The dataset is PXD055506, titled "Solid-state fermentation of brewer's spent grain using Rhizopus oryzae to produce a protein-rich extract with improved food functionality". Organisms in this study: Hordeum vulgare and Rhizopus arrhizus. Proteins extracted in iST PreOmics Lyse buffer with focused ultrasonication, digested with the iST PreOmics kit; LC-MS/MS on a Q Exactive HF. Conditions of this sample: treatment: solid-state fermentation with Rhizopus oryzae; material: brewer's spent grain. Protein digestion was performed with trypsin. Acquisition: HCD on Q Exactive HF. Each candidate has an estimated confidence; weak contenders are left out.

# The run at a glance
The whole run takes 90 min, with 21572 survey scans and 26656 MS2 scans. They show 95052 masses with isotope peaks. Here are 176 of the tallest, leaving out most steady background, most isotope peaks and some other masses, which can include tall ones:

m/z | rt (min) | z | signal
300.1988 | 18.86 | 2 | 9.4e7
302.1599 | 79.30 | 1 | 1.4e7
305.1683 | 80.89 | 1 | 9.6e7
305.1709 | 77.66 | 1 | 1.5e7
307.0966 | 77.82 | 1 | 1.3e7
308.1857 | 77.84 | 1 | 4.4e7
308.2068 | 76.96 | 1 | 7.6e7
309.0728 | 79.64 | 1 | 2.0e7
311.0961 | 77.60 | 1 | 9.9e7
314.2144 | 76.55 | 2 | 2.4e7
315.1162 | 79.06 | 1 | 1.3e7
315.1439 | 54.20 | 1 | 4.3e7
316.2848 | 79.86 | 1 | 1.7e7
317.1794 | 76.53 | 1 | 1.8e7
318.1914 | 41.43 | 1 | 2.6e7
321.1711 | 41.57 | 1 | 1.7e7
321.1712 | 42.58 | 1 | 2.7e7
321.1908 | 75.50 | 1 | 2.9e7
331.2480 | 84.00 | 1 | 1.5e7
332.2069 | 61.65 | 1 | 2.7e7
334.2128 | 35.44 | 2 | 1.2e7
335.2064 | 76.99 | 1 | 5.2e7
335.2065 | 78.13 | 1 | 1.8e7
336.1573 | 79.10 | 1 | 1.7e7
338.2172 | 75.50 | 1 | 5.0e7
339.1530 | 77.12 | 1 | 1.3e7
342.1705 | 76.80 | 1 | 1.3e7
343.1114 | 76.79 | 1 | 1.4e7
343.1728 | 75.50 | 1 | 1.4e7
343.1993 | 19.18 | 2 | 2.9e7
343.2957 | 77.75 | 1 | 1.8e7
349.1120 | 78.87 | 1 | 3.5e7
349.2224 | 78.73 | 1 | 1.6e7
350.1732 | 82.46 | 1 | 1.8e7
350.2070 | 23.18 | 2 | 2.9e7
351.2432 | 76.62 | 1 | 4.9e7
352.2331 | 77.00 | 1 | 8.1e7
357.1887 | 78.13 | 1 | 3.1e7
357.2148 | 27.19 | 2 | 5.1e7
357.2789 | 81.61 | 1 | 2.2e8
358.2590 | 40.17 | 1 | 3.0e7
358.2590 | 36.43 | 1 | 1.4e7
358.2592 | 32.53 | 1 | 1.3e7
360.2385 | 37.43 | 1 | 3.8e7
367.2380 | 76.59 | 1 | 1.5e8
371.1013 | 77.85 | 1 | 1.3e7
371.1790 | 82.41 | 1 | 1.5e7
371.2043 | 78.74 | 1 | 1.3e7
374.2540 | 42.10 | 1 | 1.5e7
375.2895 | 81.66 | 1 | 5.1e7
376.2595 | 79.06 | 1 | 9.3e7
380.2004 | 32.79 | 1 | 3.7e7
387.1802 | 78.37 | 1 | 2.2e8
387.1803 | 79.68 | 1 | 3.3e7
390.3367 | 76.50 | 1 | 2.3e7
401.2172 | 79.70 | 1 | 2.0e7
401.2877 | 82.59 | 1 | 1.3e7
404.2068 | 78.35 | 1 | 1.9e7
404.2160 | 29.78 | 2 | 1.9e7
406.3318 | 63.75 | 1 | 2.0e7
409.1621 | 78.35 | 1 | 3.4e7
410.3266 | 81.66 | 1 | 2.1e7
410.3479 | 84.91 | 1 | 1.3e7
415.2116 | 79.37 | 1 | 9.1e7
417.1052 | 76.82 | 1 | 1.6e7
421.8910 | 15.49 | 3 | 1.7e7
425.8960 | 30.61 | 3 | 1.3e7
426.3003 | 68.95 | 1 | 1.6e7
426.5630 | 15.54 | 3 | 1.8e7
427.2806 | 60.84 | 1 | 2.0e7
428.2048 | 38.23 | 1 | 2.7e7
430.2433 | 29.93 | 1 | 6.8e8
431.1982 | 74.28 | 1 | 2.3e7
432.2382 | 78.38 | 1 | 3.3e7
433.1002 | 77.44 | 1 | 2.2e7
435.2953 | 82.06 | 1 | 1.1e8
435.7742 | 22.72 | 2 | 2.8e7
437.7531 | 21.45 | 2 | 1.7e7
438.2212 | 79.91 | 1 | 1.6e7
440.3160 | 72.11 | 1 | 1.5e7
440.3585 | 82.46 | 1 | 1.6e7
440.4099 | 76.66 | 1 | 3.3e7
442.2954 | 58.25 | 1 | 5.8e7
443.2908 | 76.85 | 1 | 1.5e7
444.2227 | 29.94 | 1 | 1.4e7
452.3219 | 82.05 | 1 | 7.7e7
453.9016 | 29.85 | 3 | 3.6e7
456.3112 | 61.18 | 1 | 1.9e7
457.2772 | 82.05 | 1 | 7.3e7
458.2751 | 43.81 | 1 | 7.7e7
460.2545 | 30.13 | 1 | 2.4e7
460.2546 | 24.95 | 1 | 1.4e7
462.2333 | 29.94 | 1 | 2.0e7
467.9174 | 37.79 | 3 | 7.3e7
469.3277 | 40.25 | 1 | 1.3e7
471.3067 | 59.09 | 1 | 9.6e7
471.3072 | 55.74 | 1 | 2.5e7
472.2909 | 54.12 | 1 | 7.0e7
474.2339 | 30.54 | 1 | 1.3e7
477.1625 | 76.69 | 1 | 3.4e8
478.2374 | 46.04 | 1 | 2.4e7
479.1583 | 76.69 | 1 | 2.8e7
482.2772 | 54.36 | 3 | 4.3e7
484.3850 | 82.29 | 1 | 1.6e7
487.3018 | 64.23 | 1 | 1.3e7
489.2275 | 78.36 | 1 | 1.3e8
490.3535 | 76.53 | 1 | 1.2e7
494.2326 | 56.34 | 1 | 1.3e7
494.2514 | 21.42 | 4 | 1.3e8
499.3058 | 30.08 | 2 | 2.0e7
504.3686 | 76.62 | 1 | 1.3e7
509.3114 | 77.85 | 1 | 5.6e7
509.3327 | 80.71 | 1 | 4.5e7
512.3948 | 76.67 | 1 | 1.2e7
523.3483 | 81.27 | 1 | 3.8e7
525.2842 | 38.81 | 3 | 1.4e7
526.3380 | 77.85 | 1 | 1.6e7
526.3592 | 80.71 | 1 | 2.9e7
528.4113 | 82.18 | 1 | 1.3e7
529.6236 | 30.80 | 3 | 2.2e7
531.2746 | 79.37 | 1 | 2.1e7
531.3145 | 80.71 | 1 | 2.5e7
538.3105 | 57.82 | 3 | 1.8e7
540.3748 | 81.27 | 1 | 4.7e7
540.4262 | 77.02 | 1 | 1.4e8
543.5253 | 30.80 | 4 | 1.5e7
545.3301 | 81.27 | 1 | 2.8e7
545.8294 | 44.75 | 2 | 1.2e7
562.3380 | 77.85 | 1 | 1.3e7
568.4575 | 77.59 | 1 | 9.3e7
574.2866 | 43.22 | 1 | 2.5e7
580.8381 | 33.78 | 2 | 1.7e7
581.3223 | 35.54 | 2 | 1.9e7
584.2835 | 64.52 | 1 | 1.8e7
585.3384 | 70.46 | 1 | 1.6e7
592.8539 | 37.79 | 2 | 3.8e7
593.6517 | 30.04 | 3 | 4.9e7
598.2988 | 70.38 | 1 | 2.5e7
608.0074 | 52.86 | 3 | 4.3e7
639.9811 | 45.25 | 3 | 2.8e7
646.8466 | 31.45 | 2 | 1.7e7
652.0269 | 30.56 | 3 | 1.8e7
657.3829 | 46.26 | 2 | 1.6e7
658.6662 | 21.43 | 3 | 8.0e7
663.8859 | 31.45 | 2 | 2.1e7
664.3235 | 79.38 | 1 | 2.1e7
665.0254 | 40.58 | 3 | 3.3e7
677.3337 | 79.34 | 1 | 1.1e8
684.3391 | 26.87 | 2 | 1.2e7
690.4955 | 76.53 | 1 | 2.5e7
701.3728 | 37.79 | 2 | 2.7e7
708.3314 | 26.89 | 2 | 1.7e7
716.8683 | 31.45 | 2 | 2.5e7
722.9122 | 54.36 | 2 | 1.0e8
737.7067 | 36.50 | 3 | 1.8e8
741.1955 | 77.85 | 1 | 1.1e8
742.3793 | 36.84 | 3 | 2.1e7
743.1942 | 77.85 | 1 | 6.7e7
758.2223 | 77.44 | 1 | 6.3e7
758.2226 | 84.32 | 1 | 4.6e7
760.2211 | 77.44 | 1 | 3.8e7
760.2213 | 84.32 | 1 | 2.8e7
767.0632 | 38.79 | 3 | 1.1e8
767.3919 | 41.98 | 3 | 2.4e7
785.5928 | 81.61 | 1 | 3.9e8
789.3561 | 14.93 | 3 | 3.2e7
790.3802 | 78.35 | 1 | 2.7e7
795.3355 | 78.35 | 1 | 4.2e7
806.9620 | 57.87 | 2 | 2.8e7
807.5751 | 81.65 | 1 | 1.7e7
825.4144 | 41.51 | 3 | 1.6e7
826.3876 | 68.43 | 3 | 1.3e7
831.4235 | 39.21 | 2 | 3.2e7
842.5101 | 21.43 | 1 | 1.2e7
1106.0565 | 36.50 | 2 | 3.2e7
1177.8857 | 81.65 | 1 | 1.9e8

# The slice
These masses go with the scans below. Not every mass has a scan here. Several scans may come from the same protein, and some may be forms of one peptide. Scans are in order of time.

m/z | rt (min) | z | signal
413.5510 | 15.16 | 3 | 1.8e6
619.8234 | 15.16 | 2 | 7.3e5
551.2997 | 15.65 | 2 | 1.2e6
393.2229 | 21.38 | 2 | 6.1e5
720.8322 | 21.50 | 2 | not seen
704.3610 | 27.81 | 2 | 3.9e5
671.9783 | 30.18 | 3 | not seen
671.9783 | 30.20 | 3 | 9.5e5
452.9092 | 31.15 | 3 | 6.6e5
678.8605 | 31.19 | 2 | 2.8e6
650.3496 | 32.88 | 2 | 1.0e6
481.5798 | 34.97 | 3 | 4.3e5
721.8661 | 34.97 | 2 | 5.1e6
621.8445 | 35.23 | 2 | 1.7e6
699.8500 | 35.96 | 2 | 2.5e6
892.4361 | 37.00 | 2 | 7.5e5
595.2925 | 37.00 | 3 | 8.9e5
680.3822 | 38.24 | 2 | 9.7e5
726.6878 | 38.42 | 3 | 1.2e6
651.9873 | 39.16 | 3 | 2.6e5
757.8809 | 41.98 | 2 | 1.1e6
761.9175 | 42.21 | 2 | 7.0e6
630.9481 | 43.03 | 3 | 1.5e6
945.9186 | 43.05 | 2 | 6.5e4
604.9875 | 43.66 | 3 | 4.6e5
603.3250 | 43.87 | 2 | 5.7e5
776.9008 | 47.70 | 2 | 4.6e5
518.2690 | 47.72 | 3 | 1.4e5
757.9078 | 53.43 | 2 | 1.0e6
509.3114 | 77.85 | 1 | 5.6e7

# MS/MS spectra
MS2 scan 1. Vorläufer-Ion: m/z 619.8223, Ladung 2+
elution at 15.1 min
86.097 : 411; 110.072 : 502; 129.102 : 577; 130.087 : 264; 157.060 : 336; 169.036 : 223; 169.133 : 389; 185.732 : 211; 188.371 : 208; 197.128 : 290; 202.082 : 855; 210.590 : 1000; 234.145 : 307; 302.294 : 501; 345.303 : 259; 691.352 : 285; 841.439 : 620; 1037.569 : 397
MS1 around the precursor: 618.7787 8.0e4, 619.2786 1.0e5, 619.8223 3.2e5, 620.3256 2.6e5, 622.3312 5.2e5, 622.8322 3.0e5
Likeliest peptide: SNPVHEEVLSK (strong, 90%)
Source protein: NAD-specific glutamate dehydrogenase (G6F51_009878, A0A9P6Y3G0)
Explained peaks: immonium L/I (86.097) | immonium H (110.072) | y(1)-H2O (129.102) | y(1)-NH3 (130.087) | internal PV-CO (169.133) | internal PV (197.128) | b(2) (202.082) | y(2) (234.145) | y(7) (841.439) | y(9) (1037.569)

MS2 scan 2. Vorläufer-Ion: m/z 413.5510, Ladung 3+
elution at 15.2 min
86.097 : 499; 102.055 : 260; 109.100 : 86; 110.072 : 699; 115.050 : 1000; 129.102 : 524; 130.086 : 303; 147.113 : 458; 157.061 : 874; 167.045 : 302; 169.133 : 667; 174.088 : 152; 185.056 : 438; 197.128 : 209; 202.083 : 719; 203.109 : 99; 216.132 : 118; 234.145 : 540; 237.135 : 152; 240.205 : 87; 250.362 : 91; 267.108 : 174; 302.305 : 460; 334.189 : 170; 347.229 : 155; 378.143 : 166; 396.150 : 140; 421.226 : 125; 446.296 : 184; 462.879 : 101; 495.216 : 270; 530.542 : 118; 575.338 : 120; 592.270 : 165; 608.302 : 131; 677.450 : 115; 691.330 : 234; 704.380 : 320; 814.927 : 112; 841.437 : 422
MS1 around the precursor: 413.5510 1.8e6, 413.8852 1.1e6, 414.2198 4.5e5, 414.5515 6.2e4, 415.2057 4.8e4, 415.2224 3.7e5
Same neutral mass as scan 1, at another charge and at about the same time. Shared peaks include scan 1's b(2), y(2) and y(7).
Likeliest peptide: SNPVHEEVLSK (very strong, 99%)
Source protein: NAD-specific glutamate dehydrogenase (G6F51_009878, A0A9P6Y3G0)
Explained peaks: immonium L/I (86.097) | immonium E (102.055) | immonium H (110.072) | y(1)-H2O (129.102) | y(1)-NH3 (130.086) | y(1) (147.113) | internal PV-CO (169.133) | a(2) (174.088) | b(2)-NH3 (185.056) | internal PV (197.128) | b(2) (202.083) | y(2)-H2O (216.132) | y(2) (234.145) | internal VH (237.135) | internal HE (267.108) | internal PVH (334.189) | y(3) (347.229) | internal HEE-H2O (378.143) | internal HEE (396.150) | y(7)++ (421.226) | y(4) (446.296) | internal VHEE (495.216) | y(5) (575.338) | internal PVHEE (592.270) | y(6) (704.380) | y(7) (841.437)

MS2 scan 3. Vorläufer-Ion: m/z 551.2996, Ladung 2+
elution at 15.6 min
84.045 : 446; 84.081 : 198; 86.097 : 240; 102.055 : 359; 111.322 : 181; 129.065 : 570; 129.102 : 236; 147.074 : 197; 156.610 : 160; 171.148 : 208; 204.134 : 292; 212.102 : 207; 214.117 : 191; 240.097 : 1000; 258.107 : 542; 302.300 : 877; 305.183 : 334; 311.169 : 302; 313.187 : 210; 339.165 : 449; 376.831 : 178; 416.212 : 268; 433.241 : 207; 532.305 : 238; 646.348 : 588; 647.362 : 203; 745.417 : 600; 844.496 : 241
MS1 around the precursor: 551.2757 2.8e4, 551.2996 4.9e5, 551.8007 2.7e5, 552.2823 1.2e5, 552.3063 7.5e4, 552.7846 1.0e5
Likeliest peptide: EQVVNVQTGK (very strong, 99%)
Source protein: Ricin B lectin domain-containing protein (G6F64_008380, A0A9P6X552)
Explained peaks: immonium E-H2O (84.045) | immonium K-NH3 (84.081) | a(1) (102.055) | y(1)-H2O (129.102) | y(2) (204.134) | internal VN (214.117) | b(2)-H2O (240.097) | b(2) (258.107) | y(3) (305.183) | internal VVN (313.187) | b(3)-H2O (339.165) | y(4)-NH3 (416.212) | y(4) (433.241) | y(5) (532.305) | y(6) (646.348) | y(7) (745.417) | y(8) (844.496)

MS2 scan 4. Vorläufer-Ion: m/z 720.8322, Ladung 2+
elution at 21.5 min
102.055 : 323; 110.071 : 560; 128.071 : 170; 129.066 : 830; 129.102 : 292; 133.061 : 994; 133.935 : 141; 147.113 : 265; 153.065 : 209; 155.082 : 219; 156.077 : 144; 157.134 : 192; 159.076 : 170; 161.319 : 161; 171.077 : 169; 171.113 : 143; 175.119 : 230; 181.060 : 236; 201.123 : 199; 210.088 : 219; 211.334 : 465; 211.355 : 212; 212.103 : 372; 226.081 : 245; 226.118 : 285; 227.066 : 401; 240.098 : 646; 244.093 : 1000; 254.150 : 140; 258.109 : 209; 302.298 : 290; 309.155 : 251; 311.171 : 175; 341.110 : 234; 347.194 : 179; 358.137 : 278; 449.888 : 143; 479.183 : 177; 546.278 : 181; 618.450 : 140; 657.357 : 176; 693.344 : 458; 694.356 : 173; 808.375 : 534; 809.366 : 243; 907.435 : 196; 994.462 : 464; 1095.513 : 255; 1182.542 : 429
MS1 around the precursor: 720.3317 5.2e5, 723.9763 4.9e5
Likeliest peptide: EQSTSVDFAHYR with an M+1 precursor (very strong, 99%)
Source protein: ATP synthase subunit d, mitochondrial (G6F51_000544, A0A9P6X9G9)
Explained peaks: a(1) (102.055) | immonium H (110.071) | y(1) (175.119) | b(2)-H2O (240.098) | b(2) (258.109) | y(4) (546.278) | y(5) (693.344) | y(6) (808.375) | y(7) (907.435) | y(8) (994.462) | y(9) (1095.513) | y(10) (1182.542)

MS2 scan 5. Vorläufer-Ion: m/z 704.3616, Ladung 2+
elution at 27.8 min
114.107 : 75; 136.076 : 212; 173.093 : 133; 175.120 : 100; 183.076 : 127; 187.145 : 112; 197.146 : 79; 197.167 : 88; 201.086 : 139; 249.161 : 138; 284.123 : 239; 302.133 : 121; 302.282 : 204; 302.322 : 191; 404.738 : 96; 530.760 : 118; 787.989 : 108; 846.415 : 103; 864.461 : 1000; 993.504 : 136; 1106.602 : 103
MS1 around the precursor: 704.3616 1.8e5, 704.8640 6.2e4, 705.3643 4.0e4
Likeliest peptide: EATLEPTISYQR (strong, 90%)
Source protein: NAD-specific glutamate dehydrogenase (G6F51_009878, A0A9P6Y3G0)
Explained peaks: immonium Y (136.076) | a(2) (173.093) | y(1) (175.120) | b(2)-H2O (183.076) | b(2) (201.086) | b(3)-H2O (284.123) | b(3) (302.133) | y(7) (864.461) | y(8) (993.504) | y(9) (1106.602)

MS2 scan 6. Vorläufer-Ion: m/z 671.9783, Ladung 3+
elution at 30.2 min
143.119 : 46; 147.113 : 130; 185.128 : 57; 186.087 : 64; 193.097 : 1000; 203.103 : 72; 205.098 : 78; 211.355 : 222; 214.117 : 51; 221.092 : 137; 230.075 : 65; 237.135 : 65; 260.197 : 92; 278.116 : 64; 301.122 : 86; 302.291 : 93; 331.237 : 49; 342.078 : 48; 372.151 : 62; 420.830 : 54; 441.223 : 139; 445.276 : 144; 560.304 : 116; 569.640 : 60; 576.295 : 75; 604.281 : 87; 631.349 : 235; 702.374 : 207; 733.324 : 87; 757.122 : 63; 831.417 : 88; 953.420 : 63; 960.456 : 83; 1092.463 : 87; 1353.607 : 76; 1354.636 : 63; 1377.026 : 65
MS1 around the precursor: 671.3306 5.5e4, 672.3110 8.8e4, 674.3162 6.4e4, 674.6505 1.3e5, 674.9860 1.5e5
Likeliest peptide: GYGFVHYETEEAADNAIK (very strong, 99%)
Source protein: Polyadenylate-binding protein (G6F64_006178, A0A9P6X9T4)
Explained peaks: y(1) (147.113) | internal AI (185.128) | internal NA (186.087) | a(2) (193.097) | internal GF (205.098) | b(2) (221.092) | internal DN (230.075) | internal VH (237.135) | y(2) (260.197) | b(3) (278.116) | y(3) (331.237) | internal AADN (372.151) | internal GFVH (441.223) | y(4) (445.276) | y(5) (560.304) | y(6) (631.349) | y(7) (702.374) | y(8) (831.417) | b(8) (953.420) | y(9) (960.456) | y(12) (1353.607)

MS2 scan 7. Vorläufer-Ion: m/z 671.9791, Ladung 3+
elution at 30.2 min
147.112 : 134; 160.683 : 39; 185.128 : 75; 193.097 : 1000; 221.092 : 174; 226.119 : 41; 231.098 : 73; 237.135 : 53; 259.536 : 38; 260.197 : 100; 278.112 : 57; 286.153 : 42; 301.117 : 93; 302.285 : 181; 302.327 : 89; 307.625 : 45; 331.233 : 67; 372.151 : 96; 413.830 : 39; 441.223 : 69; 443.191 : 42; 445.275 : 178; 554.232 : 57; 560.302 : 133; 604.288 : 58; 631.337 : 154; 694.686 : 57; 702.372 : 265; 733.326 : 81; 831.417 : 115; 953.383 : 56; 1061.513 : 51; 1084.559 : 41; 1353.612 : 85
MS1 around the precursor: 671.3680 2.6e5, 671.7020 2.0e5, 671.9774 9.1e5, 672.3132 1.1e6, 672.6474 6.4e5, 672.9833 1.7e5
Same precursor as scan 6 and at about the same time. Shared peaks include scan 6's y(2), y(3), y(4), y(5), y(6), y(7), y(8) and y(12).
Likeliest peptide: GYGFVHYETEEAADNAIK (very strong, 99%)
Source protein: Polyadenylate-binding protein (G6F64_006178, A0A9P6X9T4)
Explained peaks: y(1) (147.112) | internal AI (185.128) | a(2) (193.097) | b(2) (221.092) | internal ET (231.098) | internal VH (237.135) | y(2) (260.197) | b(3) (278.112) | y(3) (331.233) | internal AADN (372.151) | internal GFVH (441.223) | y(4) (445.275) | y(5) (560.302) | y(6) (631.337) | y(7) (702.372) | y(8) (831.417) | y(10) (1061.513) | y(12) (1353.612)

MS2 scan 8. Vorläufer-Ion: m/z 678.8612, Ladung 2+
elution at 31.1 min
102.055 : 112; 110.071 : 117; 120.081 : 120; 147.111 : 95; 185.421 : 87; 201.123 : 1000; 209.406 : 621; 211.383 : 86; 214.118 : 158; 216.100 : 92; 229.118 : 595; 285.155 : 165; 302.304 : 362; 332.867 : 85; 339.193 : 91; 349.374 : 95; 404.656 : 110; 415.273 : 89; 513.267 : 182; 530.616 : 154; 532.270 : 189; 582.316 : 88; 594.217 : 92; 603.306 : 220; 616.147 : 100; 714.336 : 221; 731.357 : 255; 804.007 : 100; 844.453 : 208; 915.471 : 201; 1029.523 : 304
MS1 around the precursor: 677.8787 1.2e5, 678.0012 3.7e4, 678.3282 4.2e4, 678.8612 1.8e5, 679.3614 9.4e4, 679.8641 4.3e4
Likeliest peptide: DIVNAIQAGAQEK (very strong, 99%)
Source protein: a variant or close relative of Serine/threonine-protein phosphatase (G6F51_004443, A0A9P7CD31)
Explained peaks: immonium E (102.055) | y(1) (147.111) | a(2) (201.123) | internal VN (214.118) | b(2) (229.118) | internal VNA (285.155) | b(5) (513.267) | y(5) (532.270) | y(6) (603.306) | y(7)-NH3 (714.336) | y(7) (731.357) | y(8) (844.453) | y(9) (915.471) | y(10) (1029.523)

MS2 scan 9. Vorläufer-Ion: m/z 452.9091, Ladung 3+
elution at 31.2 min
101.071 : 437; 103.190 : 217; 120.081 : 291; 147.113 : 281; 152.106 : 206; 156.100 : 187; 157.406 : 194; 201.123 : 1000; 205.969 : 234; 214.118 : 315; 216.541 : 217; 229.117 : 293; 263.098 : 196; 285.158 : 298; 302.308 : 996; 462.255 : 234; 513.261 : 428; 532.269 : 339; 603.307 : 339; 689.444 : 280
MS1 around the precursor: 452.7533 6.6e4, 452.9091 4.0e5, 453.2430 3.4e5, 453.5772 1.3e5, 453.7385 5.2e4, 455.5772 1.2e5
The same neutral mass as scan 8, in a different charge state and at about the same time. The peaks in common include that scan's b(2), b(5), y(1), y(5) and y(6).
Likeliest peptide: DIVNAIQAGAQEK (strong, 90%)
Source protein: a variant or close relative of Serine/threonine-protein phosphatase (G6F51_004443, A0A9P7CD31)
Explained peaks: immonium Q (101.071) | y(1) (147.113) | a(2) (201.123) | b(2) (229.117) | b(5) (513.261) | y(5) (532.269) | y(6) (603.307)

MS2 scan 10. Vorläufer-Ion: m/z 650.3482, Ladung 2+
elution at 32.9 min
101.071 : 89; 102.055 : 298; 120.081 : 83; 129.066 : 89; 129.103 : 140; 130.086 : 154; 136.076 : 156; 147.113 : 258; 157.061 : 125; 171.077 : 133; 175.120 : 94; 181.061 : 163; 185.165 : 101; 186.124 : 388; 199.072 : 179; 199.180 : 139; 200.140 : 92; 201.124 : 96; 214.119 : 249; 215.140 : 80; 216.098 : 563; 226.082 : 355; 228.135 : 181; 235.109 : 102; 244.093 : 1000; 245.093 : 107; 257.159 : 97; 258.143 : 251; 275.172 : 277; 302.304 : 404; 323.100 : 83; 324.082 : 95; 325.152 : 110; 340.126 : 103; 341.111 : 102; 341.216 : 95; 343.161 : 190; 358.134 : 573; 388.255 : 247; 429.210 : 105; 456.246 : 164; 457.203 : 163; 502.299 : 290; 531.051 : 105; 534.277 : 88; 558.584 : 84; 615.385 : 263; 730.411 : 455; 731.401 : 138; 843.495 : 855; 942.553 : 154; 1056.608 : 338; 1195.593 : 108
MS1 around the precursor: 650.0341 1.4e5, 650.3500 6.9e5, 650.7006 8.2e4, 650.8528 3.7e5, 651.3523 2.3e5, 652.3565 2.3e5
Likeliest peptide: NENVLDINLQK (very strong, 99%)
Source protein: NAD-specific glutamate dehydrogenase (G6F51_009878, A0A9P6Y3G0)
Explained peaks: immonium Q (101.071) | immonium E (102.055) | y(1)-H2O (129.103) | y(1)-NH3 (130.086) | y(1) (147.113) | internal NV-CO (186.124) | internal IN-CO (200.140) | internal NV (214.119) | a(2) (216.098) | b(2)-H2O (226.082) | internal IN (228.135) | b(2) (244.093) | y(2)-H2O (257.159) | y(2)-NH3 (258.143) | y(2) (275.172) | internal ENV-H2O (325.152) | b(3)-H2O (340.126) | b(3)-NH3 (341.111) | internal INL (341.216) | internal ENV (343.161) | b(3) (358.134) | y(3) (388.255) | a(4) (429.210) | internal ENVL (456.246) | b(4) (457.203) | y(4) (502.299) | y(5) (615.385) | y(6) (730.411) | y(7) (843.495) | y(8) (942.553) | y(9) (1056.608)

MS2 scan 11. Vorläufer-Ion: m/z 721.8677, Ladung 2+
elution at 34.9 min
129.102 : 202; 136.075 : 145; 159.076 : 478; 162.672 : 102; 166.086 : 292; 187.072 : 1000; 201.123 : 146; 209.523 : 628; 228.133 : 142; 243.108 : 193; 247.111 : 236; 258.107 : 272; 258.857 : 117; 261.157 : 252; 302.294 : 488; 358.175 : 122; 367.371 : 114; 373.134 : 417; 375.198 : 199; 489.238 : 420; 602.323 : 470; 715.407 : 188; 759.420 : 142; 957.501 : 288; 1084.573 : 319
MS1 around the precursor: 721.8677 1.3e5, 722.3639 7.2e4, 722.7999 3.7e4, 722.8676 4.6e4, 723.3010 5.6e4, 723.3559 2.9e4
Likeliest peptide: DAADLNQILNNNK (very strong, 99%)
Source protein: Thioredoxin (G6F51_000314, A0A9P7CH95)
Explained peaks: y(1)-H2O (129.102) | a(2) (159.076) | b(2) (187.072) | internal LN (228.133) | internal NQ (243.108) | b(3) (258.107) | y(2) (261.157) | y(3)-NH3 (358.175) | b(4) (373.134) | y(3) (375.198) | y(4) (489.238) | y(5) (602.323) | y(6) (715.407) | y(8) (957.501)

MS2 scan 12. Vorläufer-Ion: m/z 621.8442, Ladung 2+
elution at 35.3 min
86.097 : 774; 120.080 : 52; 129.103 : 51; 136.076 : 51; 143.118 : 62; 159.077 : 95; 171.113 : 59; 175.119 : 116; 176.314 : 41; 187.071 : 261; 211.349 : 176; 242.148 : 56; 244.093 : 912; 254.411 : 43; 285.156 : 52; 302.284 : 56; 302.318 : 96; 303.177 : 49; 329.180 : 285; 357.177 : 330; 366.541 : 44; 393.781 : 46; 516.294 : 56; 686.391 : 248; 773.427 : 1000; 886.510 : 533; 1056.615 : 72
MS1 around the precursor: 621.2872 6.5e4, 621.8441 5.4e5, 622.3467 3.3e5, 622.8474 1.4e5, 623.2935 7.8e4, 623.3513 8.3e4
Likeliest peptide: DAGLISGLNVQR (very strong, 99%)
Source protein: Coatomer subunit alpha (G6F51_007745, A0A9P6Y8K4)
Explained peaks: immonium L/I (86.097) | internal GL-CO (143.118) | a(2) (159.077) | internal GL (171.113) | y(1) (175.119) | b(2) (187.071) | internal AGL (242.148) | b(3) (244.093) | internal GLN (285.156) | y(2) (303.177) | a(4) (329.180) | b(4) (357.177) | y(4) (516.294) | y(6) (686.391) | y(7) (773.427) | y(8) (886.510) | y(10) (1056.615)

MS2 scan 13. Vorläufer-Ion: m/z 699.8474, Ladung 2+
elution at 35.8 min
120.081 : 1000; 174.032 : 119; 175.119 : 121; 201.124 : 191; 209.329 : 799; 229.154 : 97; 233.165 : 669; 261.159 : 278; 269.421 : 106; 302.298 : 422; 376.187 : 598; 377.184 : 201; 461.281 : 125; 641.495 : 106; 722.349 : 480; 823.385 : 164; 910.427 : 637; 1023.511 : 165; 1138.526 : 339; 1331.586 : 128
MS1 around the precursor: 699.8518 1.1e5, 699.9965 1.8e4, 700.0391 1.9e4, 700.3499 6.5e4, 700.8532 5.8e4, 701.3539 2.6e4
Likeliest peptide: FLDISTPSEAYR (very strong, 99%)
Source protein: NAD-specific glutamate dehydrogenase (G6F51_009878, A0A9P6Y3G0)
Explained peaks: immonium F (120.081) | y(1) (175.119) | internal IS (201.124) | a(2) (233.165) | b(2) (261.159) | b(3) (376.187) | y(6) (722.349) | y(7) (823.385) | y(8) (910.427) | y(9) (1023.511) | y(10) (1138.526)

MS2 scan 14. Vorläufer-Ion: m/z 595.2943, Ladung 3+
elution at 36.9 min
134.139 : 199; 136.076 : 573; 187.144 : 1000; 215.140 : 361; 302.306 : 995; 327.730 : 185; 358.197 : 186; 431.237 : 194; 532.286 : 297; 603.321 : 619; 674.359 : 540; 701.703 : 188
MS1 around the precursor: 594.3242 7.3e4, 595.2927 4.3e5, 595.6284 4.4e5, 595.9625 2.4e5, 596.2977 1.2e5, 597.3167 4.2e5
Likeliest peptide: TLFDENYNLAATQQR (strong, 90%)
Source protein: NAD-specific glutamate dehydrogenase (G6F51_009878, A0A9P6Y3G0)
Explained peaks: immonium Y (136.076) | a(2) (187.144) | b(2) (215.140) | y(3) (431.237) | y(4) (532.286) | y(5) (603.321) | y(6) (674.359)

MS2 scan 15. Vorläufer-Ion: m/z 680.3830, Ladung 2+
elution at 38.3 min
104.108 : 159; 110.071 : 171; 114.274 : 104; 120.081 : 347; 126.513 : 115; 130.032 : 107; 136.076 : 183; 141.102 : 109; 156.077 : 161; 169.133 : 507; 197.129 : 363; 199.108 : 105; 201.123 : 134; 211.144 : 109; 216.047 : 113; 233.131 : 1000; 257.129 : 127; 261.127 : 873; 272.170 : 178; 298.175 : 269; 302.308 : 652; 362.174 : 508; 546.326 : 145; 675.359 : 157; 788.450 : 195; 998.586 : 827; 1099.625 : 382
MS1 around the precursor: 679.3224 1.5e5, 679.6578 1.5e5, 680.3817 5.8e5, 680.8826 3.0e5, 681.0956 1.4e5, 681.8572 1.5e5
Likeliest peptide: M(+15.99)ITPILEQLSAK (strong, 90%)
Source protein: Thioredoxin (G6F51_000314, A0A9P7CH95)
Explained peaks: b(2)-CH4SO (197.129) | internal TP (199.108) | y(2)-NH3 (201.123) | internal PI (211.144) | a(2) (233.131) | b(2) (261.127) | b(3)-CH4SO (298.175) | b(3) (362.174) | y(5) (546.326) | y(6) (675.359) | y(7) (788.450) | y(9) (998.586) | y(10) (1099.625)

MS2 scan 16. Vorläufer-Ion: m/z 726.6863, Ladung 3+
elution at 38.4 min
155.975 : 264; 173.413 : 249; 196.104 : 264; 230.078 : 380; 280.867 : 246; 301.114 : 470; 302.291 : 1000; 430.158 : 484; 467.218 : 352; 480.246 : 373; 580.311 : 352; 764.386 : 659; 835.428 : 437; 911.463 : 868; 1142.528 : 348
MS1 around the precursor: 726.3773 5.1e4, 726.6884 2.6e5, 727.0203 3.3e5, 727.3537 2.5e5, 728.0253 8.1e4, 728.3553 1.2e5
Likeliest peptide: DTLHLVNNESGYAANVFADK (strong, 90%)
Source protein: NAD-specific glutamate dehydrogenase (G6F51_009878, A0A9P6Y3G0)
Explained peaks: b(4) (467.218) | y(4) (480.246) | b(5) (580.311) | y(7) (764.386) | y(8) (835.428) | y(11) (1142.528)

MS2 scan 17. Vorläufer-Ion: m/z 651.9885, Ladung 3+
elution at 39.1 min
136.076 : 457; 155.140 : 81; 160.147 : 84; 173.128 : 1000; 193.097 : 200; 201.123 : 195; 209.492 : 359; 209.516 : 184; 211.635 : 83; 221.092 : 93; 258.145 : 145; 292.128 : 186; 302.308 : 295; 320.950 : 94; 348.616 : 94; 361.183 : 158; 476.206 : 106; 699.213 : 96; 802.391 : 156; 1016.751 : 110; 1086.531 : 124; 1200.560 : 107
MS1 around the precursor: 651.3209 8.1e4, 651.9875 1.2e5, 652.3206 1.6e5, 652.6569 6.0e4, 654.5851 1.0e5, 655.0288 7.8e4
Likeliest peptide: SLGYAYVNFHNIVDGER (strong, 90%)
Source protein: Polyadenylate-binding protein (G6F64_006178, A0A9P6X9T4)
Explained peaks: immonium Y (136.076) | a(2) (173.128) | internal GY-CO (193.097) | b(2) (201.123) | internal GY (221.092) | b(3) (258.145) | internal GYA (292.128) | y(3) (361.183) | y(4) (476.206) | y(9) (1086.531)

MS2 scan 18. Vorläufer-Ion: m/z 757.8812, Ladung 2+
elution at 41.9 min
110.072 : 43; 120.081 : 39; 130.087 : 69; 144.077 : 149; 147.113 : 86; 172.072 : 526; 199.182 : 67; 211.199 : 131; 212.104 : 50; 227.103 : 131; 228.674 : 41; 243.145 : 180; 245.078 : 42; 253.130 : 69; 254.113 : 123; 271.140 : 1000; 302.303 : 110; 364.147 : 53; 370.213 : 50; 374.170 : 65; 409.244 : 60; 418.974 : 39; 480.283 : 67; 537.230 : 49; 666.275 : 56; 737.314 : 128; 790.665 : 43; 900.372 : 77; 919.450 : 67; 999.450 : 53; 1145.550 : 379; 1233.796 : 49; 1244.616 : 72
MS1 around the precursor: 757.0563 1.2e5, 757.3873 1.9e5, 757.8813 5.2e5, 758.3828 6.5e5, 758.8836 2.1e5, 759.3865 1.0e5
Likeliest peptide: NGVVPEFYEAYVK (very strong, 99%)
Source protein: NAD-specific glutamate dehydrogenase (G6F51_009878, A0A9P6Y3G0)
Explained peaks: immonium F (120.081) | y(1)-NH3 (130.087) | a(2) (144.077) | y(1) (147.113) | b(2) (172.072) | internal PE (227.103) | a(3) (243.145) | b(3)-H2O (253.130) | b(3)-NH3 (254.113) | b(3) (271.140) | internal YEA (364.147) | b(4) (370.213) | internal PEF (374.170) | y(3) (409.244) | y(4) (480.283) | internal PEFYE (666.275) | internal PEFYEA (737.314) | y(7) (919.450) | y(9) (1145.550) | y(10) (1244.616)

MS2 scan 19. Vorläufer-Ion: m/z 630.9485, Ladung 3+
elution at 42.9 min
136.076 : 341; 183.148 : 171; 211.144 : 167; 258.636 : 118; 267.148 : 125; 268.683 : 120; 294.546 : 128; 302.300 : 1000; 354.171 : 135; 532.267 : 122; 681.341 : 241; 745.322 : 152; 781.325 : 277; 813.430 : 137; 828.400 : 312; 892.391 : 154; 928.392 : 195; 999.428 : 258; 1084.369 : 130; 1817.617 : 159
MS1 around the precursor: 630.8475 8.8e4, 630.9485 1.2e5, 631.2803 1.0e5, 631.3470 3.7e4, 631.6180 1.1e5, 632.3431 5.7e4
Likeliest peptide: YGPHPDNFAFFEFM(+15.99)R (strong, 90%)
Source protein: NAD-specific glutamate dehydrogenase (G6F51_009878, A0A9P6Y3G0)
Explained peaks: immonium Y (136.076) | y(5) (745.322) | b(7) (781.325) | y(6)-CH4SO (828.400) | y(6) (892.391) | b(8) (928.392) | b(9) (999.428)

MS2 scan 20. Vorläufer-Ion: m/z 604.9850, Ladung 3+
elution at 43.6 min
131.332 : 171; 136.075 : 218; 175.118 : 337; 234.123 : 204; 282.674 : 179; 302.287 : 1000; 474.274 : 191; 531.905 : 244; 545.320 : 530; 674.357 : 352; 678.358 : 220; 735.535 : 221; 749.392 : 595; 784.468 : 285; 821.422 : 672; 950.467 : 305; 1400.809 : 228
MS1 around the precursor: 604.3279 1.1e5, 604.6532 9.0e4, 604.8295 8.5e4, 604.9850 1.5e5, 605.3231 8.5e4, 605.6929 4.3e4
Likeliest peptide: IIEHNAAIEFEALWR with an M+1 precursor (strong, 90%)
Source protein: NAD-specific glutamate dehydrogenase (G6F51_009878, A0A9P6Y3G0)
Explained peaks: y(1) (175.118) | y(3) (474.274) | y(4) (545.320) | y(5) (674.357) | b(6) (678.358) | b(7) (749.392) | y(6) (821.422) | y(7) (950.467)

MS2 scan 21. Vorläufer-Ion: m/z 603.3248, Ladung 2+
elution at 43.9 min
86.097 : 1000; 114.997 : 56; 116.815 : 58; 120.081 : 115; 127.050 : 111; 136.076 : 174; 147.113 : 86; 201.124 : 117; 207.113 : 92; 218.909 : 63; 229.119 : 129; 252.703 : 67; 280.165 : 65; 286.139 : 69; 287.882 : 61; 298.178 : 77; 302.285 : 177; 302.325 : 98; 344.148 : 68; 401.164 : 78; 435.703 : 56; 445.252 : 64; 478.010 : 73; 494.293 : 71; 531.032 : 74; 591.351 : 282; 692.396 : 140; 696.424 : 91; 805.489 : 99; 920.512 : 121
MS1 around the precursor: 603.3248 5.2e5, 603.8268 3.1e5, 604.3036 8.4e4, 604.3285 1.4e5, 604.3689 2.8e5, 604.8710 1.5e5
Likeliest peptide: GDLDLTPSLFK (very strong, 99%)
Source protein: RlpA-like protein double-psi beta-barrel domain-containing protein (G6F51_010128, A0A9P7C6E3)
Explained peaks: immonium L/I (86.097) | immonium F (120.081) | y(1) (147.113) | internal SL (201.124) | internal DL (229.119) | internal PSL-H2O (280.165) | b(3) (286.139) | internal PSL (298.178) | internal DLD (344.148) | b(4) (401.164) | y(4) (494.293) | y(5) (591.351) | y(6) (692.396) | y(7) (805.489) | y(8) (920.512)

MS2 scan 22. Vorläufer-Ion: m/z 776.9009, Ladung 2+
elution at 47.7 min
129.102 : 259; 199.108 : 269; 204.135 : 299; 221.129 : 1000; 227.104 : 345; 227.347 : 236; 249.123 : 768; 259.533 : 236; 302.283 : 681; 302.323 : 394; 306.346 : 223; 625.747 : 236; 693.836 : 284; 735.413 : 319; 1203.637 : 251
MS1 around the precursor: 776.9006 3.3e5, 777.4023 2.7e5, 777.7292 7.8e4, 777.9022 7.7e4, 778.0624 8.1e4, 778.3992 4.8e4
Likeliest peptide: TFTPEEISAM(+15.99)ILGK (strong, 90%)
Source protein: Coatomer subunit alpha (G6F51_007745, A0A9P6Y8K4)
Explained peaks: y(1)-H2O (129.102) | internal TP (199.108) | y(2) (204.135) | a(2) (221.129) | internal PE (227.104) | b(2) (249.123) | y(7) (735.413) | y(11) (1203.637)

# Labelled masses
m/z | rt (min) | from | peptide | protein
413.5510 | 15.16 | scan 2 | SNPVHEEVLSK | NAD-specific glutamate dehydrogenase (A0A9P6Y3G0)
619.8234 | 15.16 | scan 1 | SNPVHEEVLSK | NAD-specific glutamate dehydrogenase (A0A9P6Y3G0)
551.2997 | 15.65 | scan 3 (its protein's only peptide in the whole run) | EQVVNVQTGK | Ricin B lectin domain-containing protein (A0A9P6X552) (rests on one peptide)
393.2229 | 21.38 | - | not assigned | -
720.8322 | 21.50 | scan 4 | EQSTSVDFAHYR with an M+1 precursor | ATP synthase subunit d, mitochondrial (A0A9P6X9G9)
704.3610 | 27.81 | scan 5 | EATLEPTISYQR | NAD-specific glutamate dehydrogenase (A0A9P6Y3G0)
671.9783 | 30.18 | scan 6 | GYGFVHYETEEAADNAIK | Polyadenylate-binding protein (A0A9P6X9T4)
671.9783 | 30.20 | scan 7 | GYGFVHYETEEAADNAIK | Polyadenylate-binding protein (A0A9P6X9T4)
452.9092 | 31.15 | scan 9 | DIVNAIQAGAQEK | a variant or close relative of Serine/threonine-protein phosphatase (A0A9P7CD31)
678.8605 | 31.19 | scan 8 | DIVNAIQAGAQEK | a variant or close relative of Serine/threonine-protein phosphatase (A0A9P7CD31)
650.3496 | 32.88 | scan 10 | NENVLDINLQK | NAD-specific glutamate dehydrogenase (A0A9P6Y3G0)
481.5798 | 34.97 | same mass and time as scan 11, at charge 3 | DAADLNQILNNNK | Thioredoxin (A0A9P7CH95)
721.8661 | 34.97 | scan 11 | DAADLNQILNNNK | Thioredoxin (A0A9P7CH95)
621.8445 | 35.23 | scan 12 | DAGLISGLNVQR | Coatomer subunit alpha (A0A9P6Y8K4)
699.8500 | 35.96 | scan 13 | FLDISTPSEAYR | NAD-specific glutamate dehydrogenase (A0A9P6Y3G0)
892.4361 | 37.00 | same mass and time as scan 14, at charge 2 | TLFDENYNLAATQQR | NAD-specific glutamate dehydrogenase (A0A9P6Y3G0)
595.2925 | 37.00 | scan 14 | TLFDENYNLAATQQR | NAD-specific glutamate dehydrogenase (A0A9P6Y3G0)
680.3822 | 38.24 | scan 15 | M(+15.99)ITPILEQLSAK | Thioredoxin (A0A9P7CH95)
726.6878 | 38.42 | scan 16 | DTLHLVNNESGYAANVFADK | NAD-specific glutamate dehydrogenase (A0A9P6Y3G0)
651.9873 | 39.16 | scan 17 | SLGYAYVNFHNIVDGER | Polyadenylate-binding protein (A0A9P6X9T4)
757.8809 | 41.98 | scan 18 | NGVVPEFYEAYVK | NAD-specific glutamate dehydrogenase (A0A9P6Y3G0)
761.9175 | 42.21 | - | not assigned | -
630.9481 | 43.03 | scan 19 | YGPHPDNFAFFEFM(+15.99)R | NAD-specific glutamate dehydrogenase (A0A9P6Y3G0)
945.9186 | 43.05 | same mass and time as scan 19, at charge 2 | YGPHPDNFAFFEFM(+15.99)R | NAD-specific glutamate dehydrogenase (A0A9P6Y3G0)
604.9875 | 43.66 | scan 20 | IIEHNAAIEFEALWR with an M+1 precursor | NAD-specific glutamate dehydrogenase (A0A9P6Y3G0)
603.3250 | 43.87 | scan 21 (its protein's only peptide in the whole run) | GDLDLTPSLFK | RlpA-like protein double-psi beta-barrel domain-containing protein (A0A9P7C6E3) (rests on one peptide)
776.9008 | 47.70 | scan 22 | TFTPEEISAM(+15.99)ILGK | Coatomer subunit alpha (A0A9P6Y8K4)
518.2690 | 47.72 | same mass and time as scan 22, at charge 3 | TFTPEEISAM(+15.99)ILGK | Coatomer subunit alpha (A0A9P6Y8K4)
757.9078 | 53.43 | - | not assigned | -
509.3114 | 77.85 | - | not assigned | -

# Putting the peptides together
- Scans 1, 2, 5, 10, 13, 14, 16, 18, 19 and 20: 9 peptides of NAD-specific glutamate dehydrogenase (G6F51_009878, A0A9P6Y3G0). These scans cover residues 3-22, 88-98, 130-141, 353-363, 406-417, 530-544, 873-885, 890-904 and 989-1003 of its 1006 residues.
- Scans 6, 7 and 17: 2 peptides of Polyadenylate-binding protein (G6F64_006178, A0A9P6X9T4). These scans cover residues 84-100 and 173-190 of its 624 residues.
- Scans 11 and 15: 2 peptides of Thioredoxin (G6F51_000314, A0A9P7CH95). These scans cover residues 9-21 and 37-48 of its 106 residues.
- Scans 12 and 22: 2 peptides of Coatomer subunit alpha (G6F51_007745, A0A9P6Y8K4). These scans cover residues 1324-1337 and 1371-1382 of its 1867 residues.